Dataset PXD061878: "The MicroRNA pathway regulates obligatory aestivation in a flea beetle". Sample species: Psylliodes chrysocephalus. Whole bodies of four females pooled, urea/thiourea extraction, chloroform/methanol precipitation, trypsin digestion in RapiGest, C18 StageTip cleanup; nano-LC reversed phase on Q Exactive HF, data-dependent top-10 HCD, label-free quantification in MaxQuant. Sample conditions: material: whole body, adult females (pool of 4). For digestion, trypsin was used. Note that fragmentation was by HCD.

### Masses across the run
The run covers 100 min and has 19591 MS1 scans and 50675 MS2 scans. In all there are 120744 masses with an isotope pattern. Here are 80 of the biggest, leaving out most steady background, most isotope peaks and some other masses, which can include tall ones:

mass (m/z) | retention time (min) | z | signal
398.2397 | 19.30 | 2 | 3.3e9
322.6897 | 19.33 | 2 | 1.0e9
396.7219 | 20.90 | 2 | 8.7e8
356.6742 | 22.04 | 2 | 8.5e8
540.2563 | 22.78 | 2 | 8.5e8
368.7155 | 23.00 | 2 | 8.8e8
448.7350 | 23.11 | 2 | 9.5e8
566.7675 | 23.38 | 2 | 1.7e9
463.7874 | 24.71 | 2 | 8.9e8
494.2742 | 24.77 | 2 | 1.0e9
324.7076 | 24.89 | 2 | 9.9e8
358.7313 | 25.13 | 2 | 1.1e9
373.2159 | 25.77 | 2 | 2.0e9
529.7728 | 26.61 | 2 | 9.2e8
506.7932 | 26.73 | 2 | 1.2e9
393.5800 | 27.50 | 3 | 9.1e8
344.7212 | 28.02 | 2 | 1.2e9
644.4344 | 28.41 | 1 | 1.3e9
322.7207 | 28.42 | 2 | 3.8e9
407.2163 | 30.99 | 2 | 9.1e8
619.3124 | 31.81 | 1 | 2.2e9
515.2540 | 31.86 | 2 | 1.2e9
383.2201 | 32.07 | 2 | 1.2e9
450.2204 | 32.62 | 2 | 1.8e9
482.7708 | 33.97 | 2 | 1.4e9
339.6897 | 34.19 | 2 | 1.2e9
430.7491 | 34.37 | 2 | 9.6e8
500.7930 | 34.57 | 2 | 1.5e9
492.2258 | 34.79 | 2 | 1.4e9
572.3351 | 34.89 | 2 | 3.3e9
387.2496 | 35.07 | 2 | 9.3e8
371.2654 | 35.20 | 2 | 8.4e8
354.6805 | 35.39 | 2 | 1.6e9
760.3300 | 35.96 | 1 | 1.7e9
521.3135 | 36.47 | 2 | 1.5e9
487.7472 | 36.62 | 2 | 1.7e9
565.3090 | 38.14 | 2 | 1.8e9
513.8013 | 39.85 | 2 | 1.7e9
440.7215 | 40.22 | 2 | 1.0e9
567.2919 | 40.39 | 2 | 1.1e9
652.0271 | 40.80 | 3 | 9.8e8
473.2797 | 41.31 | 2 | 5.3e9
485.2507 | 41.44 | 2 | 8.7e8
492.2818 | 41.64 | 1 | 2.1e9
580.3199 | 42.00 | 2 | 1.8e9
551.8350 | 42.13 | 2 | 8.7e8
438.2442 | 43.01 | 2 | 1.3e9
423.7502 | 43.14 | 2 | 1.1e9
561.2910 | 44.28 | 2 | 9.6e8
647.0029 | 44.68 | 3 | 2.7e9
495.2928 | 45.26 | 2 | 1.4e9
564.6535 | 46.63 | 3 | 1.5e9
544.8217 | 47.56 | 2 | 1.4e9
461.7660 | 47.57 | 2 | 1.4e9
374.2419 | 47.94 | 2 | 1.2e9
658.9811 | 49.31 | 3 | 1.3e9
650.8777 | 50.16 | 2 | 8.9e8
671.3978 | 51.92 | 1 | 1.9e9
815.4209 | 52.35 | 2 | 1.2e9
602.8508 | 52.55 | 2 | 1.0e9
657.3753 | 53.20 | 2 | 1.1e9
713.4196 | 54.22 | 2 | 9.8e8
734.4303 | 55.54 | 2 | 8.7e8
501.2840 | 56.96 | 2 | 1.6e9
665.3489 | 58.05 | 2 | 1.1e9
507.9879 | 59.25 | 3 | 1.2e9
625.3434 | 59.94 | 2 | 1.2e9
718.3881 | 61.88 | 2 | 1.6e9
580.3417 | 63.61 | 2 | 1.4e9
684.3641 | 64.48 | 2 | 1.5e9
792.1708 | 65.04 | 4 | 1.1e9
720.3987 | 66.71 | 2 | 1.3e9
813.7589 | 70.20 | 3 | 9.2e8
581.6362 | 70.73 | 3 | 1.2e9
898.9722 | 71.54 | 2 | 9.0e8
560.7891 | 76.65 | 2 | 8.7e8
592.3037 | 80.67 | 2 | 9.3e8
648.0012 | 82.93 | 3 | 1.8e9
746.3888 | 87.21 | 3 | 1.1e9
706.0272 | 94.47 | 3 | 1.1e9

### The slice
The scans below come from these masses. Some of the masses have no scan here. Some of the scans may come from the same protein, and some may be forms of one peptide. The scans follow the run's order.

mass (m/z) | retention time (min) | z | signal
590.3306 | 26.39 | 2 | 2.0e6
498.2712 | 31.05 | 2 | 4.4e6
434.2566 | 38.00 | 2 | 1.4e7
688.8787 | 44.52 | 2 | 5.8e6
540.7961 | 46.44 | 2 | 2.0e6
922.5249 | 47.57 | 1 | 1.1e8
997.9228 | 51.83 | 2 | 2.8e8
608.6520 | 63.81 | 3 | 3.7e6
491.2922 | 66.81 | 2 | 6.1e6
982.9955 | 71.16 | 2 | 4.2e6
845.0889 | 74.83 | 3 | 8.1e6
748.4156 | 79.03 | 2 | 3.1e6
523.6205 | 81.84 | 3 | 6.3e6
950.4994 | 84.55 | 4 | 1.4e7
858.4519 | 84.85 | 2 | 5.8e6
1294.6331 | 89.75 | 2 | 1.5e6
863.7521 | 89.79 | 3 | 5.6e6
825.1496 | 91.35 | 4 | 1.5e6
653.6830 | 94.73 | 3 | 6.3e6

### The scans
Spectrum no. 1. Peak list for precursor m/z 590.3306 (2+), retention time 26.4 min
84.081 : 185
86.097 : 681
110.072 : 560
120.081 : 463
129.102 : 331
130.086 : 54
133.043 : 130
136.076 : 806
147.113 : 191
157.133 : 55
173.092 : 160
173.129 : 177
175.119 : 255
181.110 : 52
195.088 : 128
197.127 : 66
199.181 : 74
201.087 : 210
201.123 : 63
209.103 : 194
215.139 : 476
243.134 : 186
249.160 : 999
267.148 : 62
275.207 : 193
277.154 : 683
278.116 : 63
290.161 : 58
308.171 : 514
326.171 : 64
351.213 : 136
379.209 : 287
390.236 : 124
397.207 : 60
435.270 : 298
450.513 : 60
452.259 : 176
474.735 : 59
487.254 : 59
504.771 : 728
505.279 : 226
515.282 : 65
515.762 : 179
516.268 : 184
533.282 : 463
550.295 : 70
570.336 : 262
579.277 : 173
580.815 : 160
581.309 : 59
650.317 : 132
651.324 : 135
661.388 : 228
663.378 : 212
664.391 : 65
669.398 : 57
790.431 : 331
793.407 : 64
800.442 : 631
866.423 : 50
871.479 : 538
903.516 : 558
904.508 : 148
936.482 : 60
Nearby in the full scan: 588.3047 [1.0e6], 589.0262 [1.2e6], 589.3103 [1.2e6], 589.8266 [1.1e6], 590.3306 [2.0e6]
Marked peaks: y1 = 175.119 | y3 = 435.270 | y4 = 550.295 | y5 = 663.378 | y6 = 800.442 | y7 = 871.479 | y8 2+ = 504.771 | y9 2+ = 533.282 | b3 = 308.171 | b4 = 379.209 | b5 = 516.268 | b3-H2O = 290.161 | a4 = 351.213 | precursor-H2O 2+ = 580.815 | precursor-NH3 2+ = 581.309 | int. HA-CO = 181.110 | int. GH = 195.088 | int. HA = 209.103 | L/I immonium = 86.097 | H immonium = 110.072 | F immonium = 120.081
Hits:
* IGHAHLDLFR via the M+1 peak - strong
Probably mixed in: LYLEASLDKK, 2+, precursor 590.33. Ions: y1 = 147.113 | y2 = 275.207 | b2 = 277.154 | b3 = 390.236 | y6 = 661.388 | b7 = 790.431 | y8 = 903.516

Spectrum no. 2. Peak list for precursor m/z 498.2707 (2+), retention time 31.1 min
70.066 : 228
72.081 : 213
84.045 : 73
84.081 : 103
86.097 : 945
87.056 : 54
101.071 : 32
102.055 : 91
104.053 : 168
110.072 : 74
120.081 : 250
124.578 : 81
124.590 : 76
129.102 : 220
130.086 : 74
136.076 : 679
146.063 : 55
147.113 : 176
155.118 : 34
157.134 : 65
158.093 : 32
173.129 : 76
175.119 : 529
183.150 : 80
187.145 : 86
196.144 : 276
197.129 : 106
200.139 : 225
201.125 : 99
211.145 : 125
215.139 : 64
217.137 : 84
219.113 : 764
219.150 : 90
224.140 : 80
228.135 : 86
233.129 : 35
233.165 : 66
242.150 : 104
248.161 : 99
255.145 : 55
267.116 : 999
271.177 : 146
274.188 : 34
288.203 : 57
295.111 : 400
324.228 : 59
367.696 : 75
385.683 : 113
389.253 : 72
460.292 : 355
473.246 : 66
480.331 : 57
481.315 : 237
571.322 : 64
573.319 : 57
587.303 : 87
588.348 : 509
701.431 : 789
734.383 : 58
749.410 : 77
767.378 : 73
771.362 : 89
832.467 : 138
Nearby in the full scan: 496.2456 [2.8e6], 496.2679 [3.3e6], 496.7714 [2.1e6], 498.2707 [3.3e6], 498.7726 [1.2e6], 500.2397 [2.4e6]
Marked peaks: y1 = 175.119 | y2 = 288.203 | y3 = 389.253 | y4 = 460.292 | y5 = 588.348 | y6 = 701.431 | y7 = 832.467 | b2 = 295.111 | y1-NH3 = 158.093 | y2-NH3 = 271.177 | y5-NH3 = 571.322 | a2 = 267.116 | int. TI-CO = 187.145 | int. TI-H2O = 197.129 | int. TI = 215.139 | int. LQ = 242.150 | Q-NH3 immonium = 84.045 | L/I immonium = 86.097 | Q immonium = 101.071 | M immonium = 104.053 | Y immonium = 136.076
Hits:
* YMLQATIR - very strong
Source protein: O-acyltransferase WSD1 C-terminal domain-containing protein (PSYICH_LOCUS1727, A0A9P0CKG6)

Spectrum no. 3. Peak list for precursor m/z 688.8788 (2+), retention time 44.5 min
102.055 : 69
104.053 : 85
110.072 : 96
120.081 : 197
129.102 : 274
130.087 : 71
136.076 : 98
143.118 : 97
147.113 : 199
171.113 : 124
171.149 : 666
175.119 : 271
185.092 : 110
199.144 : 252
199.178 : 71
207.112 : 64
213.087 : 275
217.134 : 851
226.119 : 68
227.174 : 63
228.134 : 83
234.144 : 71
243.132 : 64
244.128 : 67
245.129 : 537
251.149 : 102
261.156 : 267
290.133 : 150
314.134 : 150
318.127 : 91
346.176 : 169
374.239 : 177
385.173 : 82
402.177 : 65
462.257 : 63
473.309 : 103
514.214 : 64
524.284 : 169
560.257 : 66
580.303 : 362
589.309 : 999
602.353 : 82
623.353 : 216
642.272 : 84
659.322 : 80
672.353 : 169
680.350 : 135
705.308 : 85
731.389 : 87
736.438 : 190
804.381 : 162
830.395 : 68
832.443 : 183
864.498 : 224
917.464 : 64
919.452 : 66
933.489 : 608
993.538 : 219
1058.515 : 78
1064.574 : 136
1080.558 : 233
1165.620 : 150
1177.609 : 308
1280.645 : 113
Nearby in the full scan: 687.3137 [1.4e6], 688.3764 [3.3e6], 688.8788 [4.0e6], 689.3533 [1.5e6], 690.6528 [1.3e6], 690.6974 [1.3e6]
Marked peaks: y1 = 147.113 | y2 = 261.156 | y3 = 374.239 | y4 = 473.309 | y5 = 602.353 | y6 = 731.389 | y7 = 832.443 | y8 = 933.489 | y9 = 1080.558 | y10 = 1177.609 | y10 2+ = 589.309 | b2 = 199.144 | y1-H2O = 129.102 | y1-NH3 = 130.087 | y2-NH3 = 244.128 | y10-H2O 2+ = 580.303 | a2 = 171.149 | int. PF-CO = 217.134 | int. LN = 228.134 | int. PF = 245.129 | int. PFT = 346.176 | int. PFTTEE = 705.308 | E immonium = 102.055 | F immonium = 120.081
Hits:
* VVPFTTEEVLNK via the M+1 peak - very strong
Source protein: Digestive cysteine proteinase 1 (PSYICH_LOCUS10579, A0A9P0D2I4)

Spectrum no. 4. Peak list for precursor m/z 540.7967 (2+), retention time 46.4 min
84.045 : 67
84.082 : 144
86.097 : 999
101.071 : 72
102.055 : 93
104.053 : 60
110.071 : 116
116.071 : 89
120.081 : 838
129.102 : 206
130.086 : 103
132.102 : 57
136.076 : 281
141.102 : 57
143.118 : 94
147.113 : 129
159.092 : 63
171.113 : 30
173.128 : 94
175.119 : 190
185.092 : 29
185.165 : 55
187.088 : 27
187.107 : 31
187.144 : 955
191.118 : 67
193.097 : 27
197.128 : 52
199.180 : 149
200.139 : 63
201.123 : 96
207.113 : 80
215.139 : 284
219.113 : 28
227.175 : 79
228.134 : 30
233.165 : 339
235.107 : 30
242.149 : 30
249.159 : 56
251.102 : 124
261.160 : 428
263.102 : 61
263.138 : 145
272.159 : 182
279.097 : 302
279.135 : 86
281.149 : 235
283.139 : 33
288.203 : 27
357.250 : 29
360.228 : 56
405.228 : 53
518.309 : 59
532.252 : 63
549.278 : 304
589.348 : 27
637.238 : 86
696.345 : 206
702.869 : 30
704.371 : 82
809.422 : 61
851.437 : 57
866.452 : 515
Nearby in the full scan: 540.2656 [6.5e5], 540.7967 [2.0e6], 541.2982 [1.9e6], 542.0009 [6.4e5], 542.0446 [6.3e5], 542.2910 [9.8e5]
Marked peaks: y1 = 175.119 | y4 = 549.278 | y5 = 696.345 | y7 = 866.452 | b2 = 215.139 | b3 = 272.159 | y4-NH3 = 532.252 | b2-H2O = 197.128 | a2 = 187.144 | int. LG-CO = 143.118 | int. LG = 171.113 | int. LF-CO = 233.165 | int. LF = 261.160 | L/I immonium = 86.097 | F immonium = 120.081 | Y immonium = 136.076
Hits:
* TLGLFPNYR - very strong
Source protein: Ubiquitin-like protein 7 (PSYICH_LOCUS274, A0A9P0G7T8)

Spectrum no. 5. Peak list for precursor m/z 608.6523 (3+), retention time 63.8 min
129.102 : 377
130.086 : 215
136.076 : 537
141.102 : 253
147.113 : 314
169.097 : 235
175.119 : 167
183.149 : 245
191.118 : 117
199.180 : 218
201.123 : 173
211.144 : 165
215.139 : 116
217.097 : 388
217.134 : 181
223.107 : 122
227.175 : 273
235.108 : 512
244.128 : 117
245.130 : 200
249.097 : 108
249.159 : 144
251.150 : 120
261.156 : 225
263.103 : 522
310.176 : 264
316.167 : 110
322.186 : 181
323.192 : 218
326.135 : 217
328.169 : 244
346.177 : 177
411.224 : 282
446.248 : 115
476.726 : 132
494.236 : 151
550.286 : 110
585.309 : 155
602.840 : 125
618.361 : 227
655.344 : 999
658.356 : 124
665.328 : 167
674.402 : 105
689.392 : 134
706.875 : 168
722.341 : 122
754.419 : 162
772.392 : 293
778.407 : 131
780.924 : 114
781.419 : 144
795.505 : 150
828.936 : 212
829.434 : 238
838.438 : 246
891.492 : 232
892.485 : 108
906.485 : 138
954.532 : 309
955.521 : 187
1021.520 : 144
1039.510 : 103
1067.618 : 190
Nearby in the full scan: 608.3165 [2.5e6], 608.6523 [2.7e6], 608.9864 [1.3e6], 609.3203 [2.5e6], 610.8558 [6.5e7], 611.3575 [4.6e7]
Marked peaks: y1 = 147.113 | y2 = 310.176 | y3 = 411.224 | y5 = 655.344 | y6 = 754.419 | y8 = 954.532 | y9 = 1067.618 | y10 2+ = 602.840 | y13 2+ = 780.924 | y14 2+ = 838.438 | b2 = 263.103 | y1-H2O = 129.102 | y1-NH3 = 130.086 | y11-NH3 2+ = 658.356 | y14-H2O 2+ = 829.434 | b8-H2O 2+ = 476.726 | a2 = 235.108 | int. PFT = 346.177 | int. LDQH = 494.236 | Y immonium = 136.076 | y13 2+ iso1 = 781.419
Hits:
* FDLDQHLTVVPFTYK via the M+1 peak - very strong
Source protein: O-acyltransferase WSD1 C-terminal domain-containing protein (PSYICH_LOCUS1727, A0A9P0CKG6)

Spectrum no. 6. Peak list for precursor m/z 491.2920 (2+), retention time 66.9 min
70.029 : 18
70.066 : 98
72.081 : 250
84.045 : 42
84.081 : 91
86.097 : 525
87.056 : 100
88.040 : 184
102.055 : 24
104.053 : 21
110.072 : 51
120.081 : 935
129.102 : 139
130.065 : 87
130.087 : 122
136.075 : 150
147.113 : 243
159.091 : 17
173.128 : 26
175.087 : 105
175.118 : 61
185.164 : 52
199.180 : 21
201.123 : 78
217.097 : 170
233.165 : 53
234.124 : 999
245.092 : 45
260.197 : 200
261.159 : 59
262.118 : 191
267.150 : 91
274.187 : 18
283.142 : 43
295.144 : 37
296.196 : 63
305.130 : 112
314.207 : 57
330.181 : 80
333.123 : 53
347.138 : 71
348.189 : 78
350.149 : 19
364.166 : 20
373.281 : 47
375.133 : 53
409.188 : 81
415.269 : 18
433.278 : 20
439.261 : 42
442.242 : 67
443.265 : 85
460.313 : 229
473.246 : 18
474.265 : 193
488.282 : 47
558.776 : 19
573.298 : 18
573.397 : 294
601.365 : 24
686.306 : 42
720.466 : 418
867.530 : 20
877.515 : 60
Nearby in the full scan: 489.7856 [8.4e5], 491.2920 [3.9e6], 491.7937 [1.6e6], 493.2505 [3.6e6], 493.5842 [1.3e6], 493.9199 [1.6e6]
Marked peaks: y1 = 147.113 | y2 = 260.197 | y3 = 373.281 | y4 = 460.313 | y5 = 573.397 | y6 = 720.466 | y7 = 867.530 | b2 = 262.118 | b3 = 409.188 | y1-H2O = 129.102 | y1-NH3 = 130.087 | b2-NH3 = 245.092 | a1 = 87.056 | a2 = 234.124 | int. LS-CO = 173.128 | int. LS = 201.123 | int. FL-CO = 233.165 | int. FL = 261.159 | int. FF-CO = 267.150 | int. FF = 295.144 | int. LSI-H2O = 296.196 | int. LSI = 314.207 | int. FLS-H2O = 330.181 | int. FLS = 348.189 | K-NH3 immonium = 84.081 | L/I immonium = 86.097 | F immonium = 120.081
Hits:
* NFFLSILK - very strong
Source protein: O-acyltransferase WSD1 C-terminal domain-containing protein (PSYICH_LOCUS1727, A0A9P0CKG6)

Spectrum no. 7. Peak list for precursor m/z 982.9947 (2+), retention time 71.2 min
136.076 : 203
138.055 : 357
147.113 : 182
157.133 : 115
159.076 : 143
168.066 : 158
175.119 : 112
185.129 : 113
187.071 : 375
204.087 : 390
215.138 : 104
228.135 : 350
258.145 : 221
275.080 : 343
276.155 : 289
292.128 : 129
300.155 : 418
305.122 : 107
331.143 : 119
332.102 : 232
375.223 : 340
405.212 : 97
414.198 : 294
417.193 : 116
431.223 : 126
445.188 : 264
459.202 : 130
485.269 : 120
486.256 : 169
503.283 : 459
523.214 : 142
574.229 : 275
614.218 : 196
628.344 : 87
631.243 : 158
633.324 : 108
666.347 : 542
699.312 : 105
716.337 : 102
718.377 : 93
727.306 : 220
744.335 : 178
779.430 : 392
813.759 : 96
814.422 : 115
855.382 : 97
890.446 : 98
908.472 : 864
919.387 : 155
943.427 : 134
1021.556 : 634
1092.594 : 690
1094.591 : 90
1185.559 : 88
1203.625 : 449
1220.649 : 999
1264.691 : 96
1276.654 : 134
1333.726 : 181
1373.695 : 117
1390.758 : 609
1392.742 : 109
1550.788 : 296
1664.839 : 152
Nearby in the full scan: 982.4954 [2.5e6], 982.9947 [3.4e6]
Marked peaks: y1 = 147.113 | y2 = 276.155 | y3 = 375.223 | y4 = 503.283 | y5 = 666.347 | y6 = 779.430 | y7 = 908.472 | y8 = 1021.556 | y9 = 1092.594 | y10 = 1220.649 | y11 = 1333.726 | y12 = 1390.758 | y13 = 1550.788 | y14 = 1664.839 | b2 = 187.071 | b3 = 300.155 | b4 = 414.198 | b5 = 574.229 | b7 = 744.335 | b9 = 943.427 | b11 = 1185.559 | y2-H2O = 258.145 | y4-H2O = 485.269 | y4-NH3 = 486.256 | y10-NH3 = 1203.625 | b6-NH3 = 614.218 | b7-NH3 = 727.306 | a2 = 159.076 | a7 = 716.337 | int. AL-CO = 157.133 | int. AL = 185.129 | int. LN = 228.135 | int. NC[+57.0215] = 275.080 | int. YQ = 292.128 | int. C[+57.0215]GI = 331.143 | int. NC[+57.0215]G = 332.102 | int. LYQ = 405.212 | int. LNC[+57.0215]G = 445.188 | int. ALNC[+57.0215] = 459.202 | Y immonium = 136.076
Hits:
* DALNC[+57.0215]GIQAIELYQVEK via the M+1 peak - very strong
Source protein: Dynein light chain (PSYICH_LOCUS7853, A0A9P0GB20)

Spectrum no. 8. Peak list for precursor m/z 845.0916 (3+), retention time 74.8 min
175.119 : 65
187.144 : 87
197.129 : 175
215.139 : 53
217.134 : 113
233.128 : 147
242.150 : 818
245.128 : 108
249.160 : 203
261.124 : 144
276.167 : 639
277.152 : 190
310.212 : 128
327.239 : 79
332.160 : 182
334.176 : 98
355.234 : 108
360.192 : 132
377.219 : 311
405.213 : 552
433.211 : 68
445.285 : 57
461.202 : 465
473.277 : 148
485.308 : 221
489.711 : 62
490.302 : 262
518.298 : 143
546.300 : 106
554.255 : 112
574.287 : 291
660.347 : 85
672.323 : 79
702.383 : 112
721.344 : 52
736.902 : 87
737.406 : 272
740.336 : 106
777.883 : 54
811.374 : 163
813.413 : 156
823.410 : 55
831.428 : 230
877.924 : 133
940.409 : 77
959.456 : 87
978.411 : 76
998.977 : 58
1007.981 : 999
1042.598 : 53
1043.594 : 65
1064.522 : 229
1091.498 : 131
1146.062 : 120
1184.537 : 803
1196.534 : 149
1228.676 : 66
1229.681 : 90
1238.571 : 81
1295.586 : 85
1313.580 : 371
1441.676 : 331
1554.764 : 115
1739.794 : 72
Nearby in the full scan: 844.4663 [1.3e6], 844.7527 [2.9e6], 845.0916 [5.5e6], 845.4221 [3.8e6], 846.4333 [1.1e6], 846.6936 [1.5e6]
Marked peaks: y1 = 175.119 | y2 = 276.167 | y4 = 554.255 | y5 = 740.336 | y6 = 811.374 | y7 = 940.409 | y9 = 1184.537 | y10 = 1313.580 | y11 = 1441.676 | y11 2+ = 721.344 | y12 = 1554.764 | y12 2+ = 777.883 | y14 2+ = 877.924 | y15 2+ = 959.456 | y16 2+ = 1007.981 | y17 2+ = 1064.522 | y18 2+ = 1146.062 | b3 = 242.150 | b4 = 405.213 | b5 = 518.298 | y16-H2O 2+ = 998.977 | a4 = 377.219 | a5 = 490.302 | int. PF-CO = 217.134 | int. PY-CO = 233.128 | int. PF = 245.128 | int. LY-CO = 249.160 | int. PY = 261.124 | int. LY = 277.152 | int. PYA = 332.160 | int. PYAE = 461.202 | int. PYAEI = 574.287 | int. PYAEIK = 702.383
Hits:
* GALYLPYAEIKEPFEAWYDTR via the M+1 peak - very strong
Source protein: Digestive cysteine proteinase 1 (PSYICH_LOCUS10579, A0A9P0D2I4)

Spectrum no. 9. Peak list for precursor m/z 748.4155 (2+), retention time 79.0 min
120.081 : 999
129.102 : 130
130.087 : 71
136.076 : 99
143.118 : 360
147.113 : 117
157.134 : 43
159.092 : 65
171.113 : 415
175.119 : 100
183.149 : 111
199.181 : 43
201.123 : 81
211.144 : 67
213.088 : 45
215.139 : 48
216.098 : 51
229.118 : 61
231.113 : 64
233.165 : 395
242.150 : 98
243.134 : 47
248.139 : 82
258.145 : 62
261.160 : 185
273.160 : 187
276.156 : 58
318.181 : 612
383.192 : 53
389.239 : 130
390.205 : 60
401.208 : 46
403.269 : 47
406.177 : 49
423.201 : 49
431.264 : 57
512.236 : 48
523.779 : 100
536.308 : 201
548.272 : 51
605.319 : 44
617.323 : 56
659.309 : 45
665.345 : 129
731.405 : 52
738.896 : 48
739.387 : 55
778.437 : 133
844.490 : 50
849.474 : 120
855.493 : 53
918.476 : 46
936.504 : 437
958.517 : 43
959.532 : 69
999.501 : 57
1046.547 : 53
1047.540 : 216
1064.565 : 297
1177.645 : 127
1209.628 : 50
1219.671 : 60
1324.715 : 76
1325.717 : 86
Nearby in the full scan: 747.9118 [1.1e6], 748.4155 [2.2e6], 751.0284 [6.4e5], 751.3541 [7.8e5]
Marked peaks: y1 = 147.113 | y2 = 276.156 | y3 = 389.239 | y4 = 536.308 | y5 = 665.345 | y6 = 778.437 | y7 = 849.474 | y8 = 936.504 | y9 = 1064.565 | y10 = 1177.645 | y11 = 1324.715 | b2 = 171.113 | b3 = 318.181 | b4 = 431.264 | b11 = 1219.671 | y1-H2O = 129.102 | y1-NH3 = 130.087 | y2-H2O = 258.145 | y9-H2O = 1046.547 | y9-NH3 = 1047.540 | y9-H2O 2+ = 523.779 | a2 = 143.118 | a4 = 403.269 | int. LE-CO = 215.139 | int. QS = 216.098 | int. FL-CO = 233.165 | int. LQ = 242.150 | int. LE = 243.134 | int. FL = 261.160 | int. LEF = 390.205 | F immonium = 120.081 | y11 iso1 = 1325.717
Hits:
* AVFLQSALEFLEK via the M+1 peak - very strong
Source protein: chitinase (PSYICH_LOCUS8298, A0A9P0GF88)

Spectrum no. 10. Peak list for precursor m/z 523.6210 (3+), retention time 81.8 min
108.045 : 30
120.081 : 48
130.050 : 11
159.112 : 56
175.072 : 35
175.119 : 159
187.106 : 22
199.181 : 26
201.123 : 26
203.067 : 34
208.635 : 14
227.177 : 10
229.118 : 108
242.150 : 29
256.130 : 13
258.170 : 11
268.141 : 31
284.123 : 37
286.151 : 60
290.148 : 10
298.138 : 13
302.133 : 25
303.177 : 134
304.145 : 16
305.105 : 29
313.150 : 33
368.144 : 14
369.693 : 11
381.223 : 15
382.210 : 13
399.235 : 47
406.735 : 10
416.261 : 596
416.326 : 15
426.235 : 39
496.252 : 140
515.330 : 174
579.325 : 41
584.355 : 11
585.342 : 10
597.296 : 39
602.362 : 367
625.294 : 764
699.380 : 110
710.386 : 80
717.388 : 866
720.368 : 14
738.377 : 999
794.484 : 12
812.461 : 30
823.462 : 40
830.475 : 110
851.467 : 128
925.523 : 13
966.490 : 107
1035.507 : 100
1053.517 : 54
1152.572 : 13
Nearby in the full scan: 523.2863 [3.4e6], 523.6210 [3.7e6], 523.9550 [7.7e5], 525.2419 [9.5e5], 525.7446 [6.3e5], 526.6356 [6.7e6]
Marked peaks: no assignments
Hits: not identified

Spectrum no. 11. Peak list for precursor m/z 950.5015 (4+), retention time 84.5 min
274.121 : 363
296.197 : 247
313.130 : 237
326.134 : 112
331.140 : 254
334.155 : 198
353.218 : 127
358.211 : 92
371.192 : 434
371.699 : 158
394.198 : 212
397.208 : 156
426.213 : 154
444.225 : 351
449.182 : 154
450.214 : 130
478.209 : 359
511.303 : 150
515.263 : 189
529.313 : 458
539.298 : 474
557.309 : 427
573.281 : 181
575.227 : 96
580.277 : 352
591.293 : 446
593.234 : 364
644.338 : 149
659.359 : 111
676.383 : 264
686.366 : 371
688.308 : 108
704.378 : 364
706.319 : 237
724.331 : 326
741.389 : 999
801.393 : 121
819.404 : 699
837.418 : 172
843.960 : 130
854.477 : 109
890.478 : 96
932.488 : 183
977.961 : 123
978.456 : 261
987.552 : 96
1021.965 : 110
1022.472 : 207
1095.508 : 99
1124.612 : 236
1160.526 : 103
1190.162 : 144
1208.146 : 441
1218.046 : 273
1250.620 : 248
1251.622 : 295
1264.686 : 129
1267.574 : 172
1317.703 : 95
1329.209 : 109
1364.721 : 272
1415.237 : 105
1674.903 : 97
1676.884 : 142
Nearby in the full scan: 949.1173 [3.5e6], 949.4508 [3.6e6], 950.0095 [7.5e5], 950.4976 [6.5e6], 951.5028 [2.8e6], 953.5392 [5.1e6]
Marked peaks: y6 = 644.338 | y7 = 741.389 | y7 2+ = 371.192 | y8 = 854.477 | y15 = 1676.884 | y21 2+ = 1208.146 | y22 2+ = 1264.686 | y23 2+ = 1329.209 | y24 2+ = 1364.721 | b2 = 274.121 | b4 = 444.225 | b5 = 515.263 | b4-H2O = 426.213 | b13-H2O = 1251.622 | int. LPF = 358.211
Hits:
* LC[+57.0215]LGALGGDLVAELPFILMHPKPEEEIIPPSTPSR via the M+2 peak - strong
Source protein: Arrestin C-terminal-like domain-containing protein (PSYICH_LOCUS14119, A0A9P0GI67)

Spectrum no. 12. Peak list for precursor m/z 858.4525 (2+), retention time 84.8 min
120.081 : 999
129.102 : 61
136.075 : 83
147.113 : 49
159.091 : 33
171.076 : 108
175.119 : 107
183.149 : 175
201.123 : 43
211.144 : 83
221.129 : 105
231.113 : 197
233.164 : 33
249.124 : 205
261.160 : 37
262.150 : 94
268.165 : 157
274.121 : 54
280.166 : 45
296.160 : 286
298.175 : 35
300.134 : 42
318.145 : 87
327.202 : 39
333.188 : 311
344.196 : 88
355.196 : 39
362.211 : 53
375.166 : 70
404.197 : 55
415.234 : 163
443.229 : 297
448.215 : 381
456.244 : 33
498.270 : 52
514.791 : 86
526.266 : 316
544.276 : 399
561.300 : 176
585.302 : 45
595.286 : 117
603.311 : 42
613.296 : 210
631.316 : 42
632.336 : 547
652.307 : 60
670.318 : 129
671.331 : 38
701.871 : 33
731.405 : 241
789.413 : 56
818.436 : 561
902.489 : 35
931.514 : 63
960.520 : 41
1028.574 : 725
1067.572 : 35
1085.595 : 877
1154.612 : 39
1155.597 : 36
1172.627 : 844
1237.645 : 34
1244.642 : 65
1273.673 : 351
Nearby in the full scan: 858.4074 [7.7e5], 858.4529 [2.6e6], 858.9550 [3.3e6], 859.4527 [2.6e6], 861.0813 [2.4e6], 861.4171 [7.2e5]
Marked peaks: y1 = 175.119 | y2 = 262.150 | y3 = 333.188 | y4 = 448.215 | y5 = 561.300 | y6 = 632.336 | y7 = 731.405 | y8 = 818.436 | y9 = 931.514 | y10 = 1028.574 | y10 2+ = 514.791 | y11 = 1085.595 | y12 = 1172.627 | y13 = 1273.673 | b3 = 296.160 | b4 = 443.229 | b5 = 544.276 | b12 = 1155.597 | y12-H2O = 1154.612 | y14-H2O 2+ = 701.871 | b5-H2O = 526.266 | b6-H2O = 613.296 | b7-H2O = 670.318 | a3 = 268.165 | a4 = 415.234 | int. PI-CO = 183.149 | int. IS = 201.123 | int. PI = 211.144 | int. FT-CO = 221.129 | int. FT-H2O = 231.113 | int. IF-CO = 233.164 | int. FT = 249.124 | int. IF = 261.160 | int. PIS-H2O = 280.166 | int. PIS = 298.175 | int. IFT-H2O = 344.196 | int. SGPI = 355.196 | int. IFT = 362.211 | F immonium = 120.081
Hits:
* [-17.0265]-QAIFTSGPISVAIDASR - very strong
Source protein: Digestive cysteine proteinase 1 (PSYICH_LOCUS10579, A0A9P0D2I4)

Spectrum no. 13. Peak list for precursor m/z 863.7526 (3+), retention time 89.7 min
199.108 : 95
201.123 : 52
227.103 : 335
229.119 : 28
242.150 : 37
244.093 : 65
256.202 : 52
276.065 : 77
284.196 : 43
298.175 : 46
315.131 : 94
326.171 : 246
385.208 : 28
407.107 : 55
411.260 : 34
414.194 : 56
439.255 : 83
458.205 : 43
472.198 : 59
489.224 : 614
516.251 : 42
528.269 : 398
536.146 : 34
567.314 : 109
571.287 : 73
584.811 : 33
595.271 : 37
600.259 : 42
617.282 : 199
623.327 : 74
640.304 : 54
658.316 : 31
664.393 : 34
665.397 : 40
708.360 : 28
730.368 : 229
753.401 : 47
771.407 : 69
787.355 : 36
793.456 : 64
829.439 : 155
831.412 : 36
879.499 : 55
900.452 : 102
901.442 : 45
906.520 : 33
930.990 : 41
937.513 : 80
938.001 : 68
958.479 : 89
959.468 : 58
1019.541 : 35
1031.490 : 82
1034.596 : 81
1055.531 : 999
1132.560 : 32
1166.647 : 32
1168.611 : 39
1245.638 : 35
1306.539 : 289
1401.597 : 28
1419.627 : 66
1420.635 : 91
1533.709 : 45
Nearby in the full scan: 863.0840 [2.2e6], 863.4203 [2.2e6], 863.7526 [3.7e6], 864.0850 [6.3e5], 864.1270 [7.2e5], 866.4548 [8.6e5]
Marked peaks: y6 = 664.393 | y7 = 793.456 | y8 = 906.520 | y10 = 1034.596 | b2 = 244.093 | b3 = 315.131 | b4 = 414.194 | y6 iso1 = 665.397
Hits:
* DQAVC[+57.0215]GSC[+57.0215]WAFGTIGALEGSLFLK via the M+2 peak - weak
Source protein: Digestive cysteine proteinase 1 (PSYICH_LOCUS10579, A0A9P0D2I4), if the peptide is right

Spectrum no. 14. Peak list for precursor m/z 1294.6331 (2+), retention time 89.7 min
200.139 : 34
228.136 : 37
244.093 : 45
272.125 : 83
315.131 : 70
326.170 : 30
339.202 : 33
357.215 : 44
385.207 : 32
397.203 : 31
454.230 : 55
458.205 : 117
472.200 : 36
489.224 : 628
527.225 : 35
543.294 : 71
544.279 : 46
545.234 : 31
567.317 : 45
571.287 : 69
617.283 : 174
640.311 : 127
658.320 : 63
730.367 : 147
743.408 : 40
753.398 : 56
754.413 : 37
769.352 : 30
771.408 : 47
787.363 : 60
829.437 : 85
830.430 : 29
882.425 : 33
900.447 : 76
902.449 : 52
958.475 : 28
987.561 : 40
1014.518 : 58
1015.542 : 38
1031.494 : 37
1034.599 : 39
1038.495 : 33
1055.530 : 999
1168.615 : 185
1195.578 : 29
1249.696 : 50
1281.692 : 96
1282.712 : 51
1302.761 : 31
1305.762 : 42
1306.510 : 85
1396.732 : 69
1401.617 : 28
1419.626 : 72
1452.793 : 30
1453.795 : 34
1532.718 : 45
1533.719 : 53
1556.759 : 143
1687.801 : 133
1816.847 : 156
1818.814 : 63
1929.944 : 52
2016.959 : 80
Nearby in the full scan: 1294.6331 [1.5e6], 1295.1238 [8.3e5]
Marked peaks: y10 = 1034.599 | y13 = 1305.762 | y14 = 1452.793 | b2 = 244.093 | b3 = 315.131 | y14 iso1 = 1453.795
Hits:
* DQAVC[+57.0215]GSC[+57.0215]WAFGTIGALEGSLFLK via the M+1 peak - weak
Source protein: Digestive cysteine proteinase 1 (PSYICH_LOCUS10579, A0A9P0D2I4), if the peptide is right

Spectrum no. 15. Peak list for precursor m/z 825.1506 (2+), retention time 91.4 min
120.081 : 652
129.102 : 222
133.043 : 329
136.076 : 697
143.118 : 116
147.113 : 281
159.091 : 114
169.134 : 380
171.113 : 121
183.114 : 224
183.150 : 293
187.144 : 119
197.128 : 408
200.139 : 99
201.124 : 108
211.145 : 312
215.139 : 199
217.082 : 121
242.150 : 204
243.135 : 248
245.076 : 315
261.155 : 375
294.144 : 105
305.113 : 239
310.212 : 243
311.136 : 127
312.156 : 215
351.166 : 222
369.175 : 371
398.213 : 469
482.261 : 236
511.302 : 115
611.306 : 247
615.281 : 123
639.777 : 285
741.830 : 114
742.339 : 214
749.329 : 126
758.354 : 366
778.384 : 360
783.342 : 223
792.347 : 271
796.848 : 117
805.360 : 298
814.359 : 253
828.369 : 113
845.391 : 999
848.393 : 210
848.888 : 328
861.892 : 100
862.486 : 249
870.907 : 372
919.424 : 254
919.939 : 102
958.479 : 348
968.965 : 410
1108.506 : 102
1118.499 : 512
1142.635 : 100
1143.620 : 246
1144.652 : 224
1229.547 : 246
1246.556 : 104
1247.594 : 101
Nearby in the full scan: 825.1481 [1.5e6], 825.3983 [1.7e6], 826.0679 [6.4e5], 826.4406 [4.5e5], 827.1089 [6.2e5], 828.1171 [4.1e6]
Marked peaks: no assignments
Hits: none found

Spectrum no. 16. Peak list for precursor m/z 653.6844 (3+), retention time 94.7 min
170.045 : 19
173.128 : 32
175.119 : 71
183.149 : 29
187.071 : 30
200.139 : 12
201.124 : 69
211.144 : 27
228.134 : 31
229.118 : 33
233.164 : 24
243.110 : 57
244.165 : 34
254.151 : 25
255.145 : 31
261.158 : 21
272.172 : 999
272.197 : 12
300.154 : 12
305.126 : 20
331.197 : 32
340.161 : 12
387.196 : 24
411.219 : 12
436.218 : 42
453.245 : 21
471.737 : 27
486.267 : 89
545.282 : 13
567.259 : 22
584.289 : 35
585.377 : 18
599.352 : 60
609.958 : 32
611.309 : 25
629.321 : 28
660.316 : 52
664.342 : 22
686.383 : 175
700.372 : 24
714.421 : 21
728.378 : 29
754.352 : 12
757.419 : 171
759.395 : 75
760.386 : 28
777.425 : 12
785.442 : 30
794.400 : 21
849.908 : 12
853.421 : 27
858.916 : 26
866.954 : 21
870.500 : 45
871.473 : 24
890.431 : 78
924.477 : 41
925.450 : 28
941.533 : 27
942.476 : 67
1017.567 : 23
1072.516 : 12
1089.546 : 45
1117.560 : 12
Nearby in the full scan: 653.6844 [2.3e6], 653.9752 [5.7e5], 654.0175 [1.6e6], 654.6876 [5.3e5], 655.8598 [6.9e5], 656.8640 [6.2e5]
Marked peaks: y1 = 175.119 | y2 = 272.172 | y3 = 387.196 | y4 = 486.267 | y5 = 599.352 | y6 = 686.383 | y7 = 757.419 | y8 = 870.500 | y9 = 1017.567 | b3 = 243.110 | b4 = 340.161 | b5 = 453.245 | b6 = 584.289 | b10 = 942.476 | b11 = 1089.546 | y2-NH3 = 255.145 | b5-NH3 = 436.218 | b6-NH3 = 567.259 | b8-H2O = 754.352 | b9-H2O = 853.421 | b10-NH3 = 925.450 | b11-NH3 = 1072.516 | int. TV-CO = 173.128 | int. PI-CO = 183.149 | int. TV = 201.124 | int. PI = 211.144 | int. FL-CO = 233.164 | int. FL = 261.158
Hits:
* AGNPIMSTVAFLASIVDPR - very strong
Source protein: SWI/SNF complex subunit SMARCC2 (PSYICH_LOCUS4201, A0A9P0CNU8)

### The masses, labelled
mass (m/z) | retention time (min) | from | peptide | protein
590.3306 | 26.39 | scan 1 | IGHAHLDLFR via the M+1 peak | -
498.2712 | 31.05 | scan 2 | YMLQATIR | O-acyltransferase WSD1 C-terminal domain-containing protein (A0A9P0CKG6)
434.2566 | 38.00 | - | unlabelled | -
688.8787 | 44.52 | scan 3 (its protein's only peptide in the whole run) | VVPFTTEEVLNK via the M+1 peak | Digestive cysteine proteinase 1 (A0A9P0D2I4) (rests on one peptide)
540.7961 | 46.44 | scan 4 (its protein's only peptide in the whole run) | TLGLFPNYR | Ubiquitin-like protein 7 (A0A9P0G7T8) (rests on one peptide)
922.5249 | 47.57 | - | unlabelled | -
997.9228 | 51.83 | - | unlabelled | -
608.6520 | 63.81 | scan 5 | FDLDQHLTVVPFTYK via the M+1 peak | O-acyltransferase WSD1 C-terminal domain-containing protein (A0A9P0CKG6)
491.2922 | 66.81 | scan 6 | NFFLSILK | O-acyltransferase WSD1 C-terminal domain-containing protein (A0A9P0CKG6)
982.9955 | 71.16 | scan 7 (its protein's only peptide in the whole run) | DALNC[+57.0215]GIQAIELYQVEK via the M+1 peak | Dynein light chain (A0A9P0GB20) (rests on one peptide)
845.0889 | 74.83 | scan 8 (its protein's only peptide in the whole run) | GALYLPYAEIKEPFEAWYDTR via the M+1 peak | Digestive cysteine proteinase 1 (A0A9P0D2I4) (rests on one peptide)
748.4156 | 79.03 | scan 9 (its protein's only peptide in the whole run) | AVFLQSALEFLEK via the M+1 peak | chitinase (A0A9P0GF88) (rests on one peptide)
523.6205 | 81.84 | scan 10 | unlabelled | -
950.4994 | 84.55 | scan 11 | LC[+57.0215]LGALGGDLVAELPFILMHPKPEEEIIPPSTPSR via the M+2 peak | Arrestin C-terminal-like domain-containing protein (A0A9P0GI67)
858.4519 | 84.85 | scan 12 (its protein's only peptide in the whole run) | [-17.0265]-QAIFTSGPISVAIDASR | Digestive cysteine proteinase 1 (A0A9P0D2I4) (rests on one peptide)
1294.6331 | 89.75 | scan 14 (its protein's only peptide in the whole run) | DQAVC[+57.0215]GSC[+57.0215]WAFGTIGALEGSLFLK via the M+1 peak (uncertain) | Digestive cysteine proteinase 1 (A0A9P0D2I4), if the peptide is right (rests on one peptide)
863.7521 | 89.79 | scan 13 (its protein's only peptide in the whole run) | DQAVC[+57.0215]GSC[+57.0215]WAFGTIGALEGSLFLK via the M+2 peak (uncertain) | Digestive cysteine proteinase 1 (A0A9P0D2I4), if the peptide is right (rests on one peptide)
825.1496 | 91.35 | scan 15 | unlabelled | -
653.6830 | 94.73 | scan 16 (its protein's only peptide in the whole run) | AGNPIMSTVAFLASIVDPR | SWI/SNF complex subunit SMARCC2 (A0A9P0CNU8) (rests on one peptide)

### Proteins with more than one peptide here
- Scans 2, 5 and 6: 3 peptides of O-acyltransferase WSD1 C-terminal domain-containing protein (PSYICH_LOCUS1727, A0A9P0CKG6). These scans cover residues 122-136, 298-305 and 316-323 of its 666 residues.
- Scans 3, 8 and 12: 3 peptides of Digestive cysteine proteinase 1 (PSYICH_LOCUS10579, A0A9P0D2I4). These scans cover residues 36-56, 85-96 and 453-469 of its 548 residues. Scans 13 and 14 may belong here too.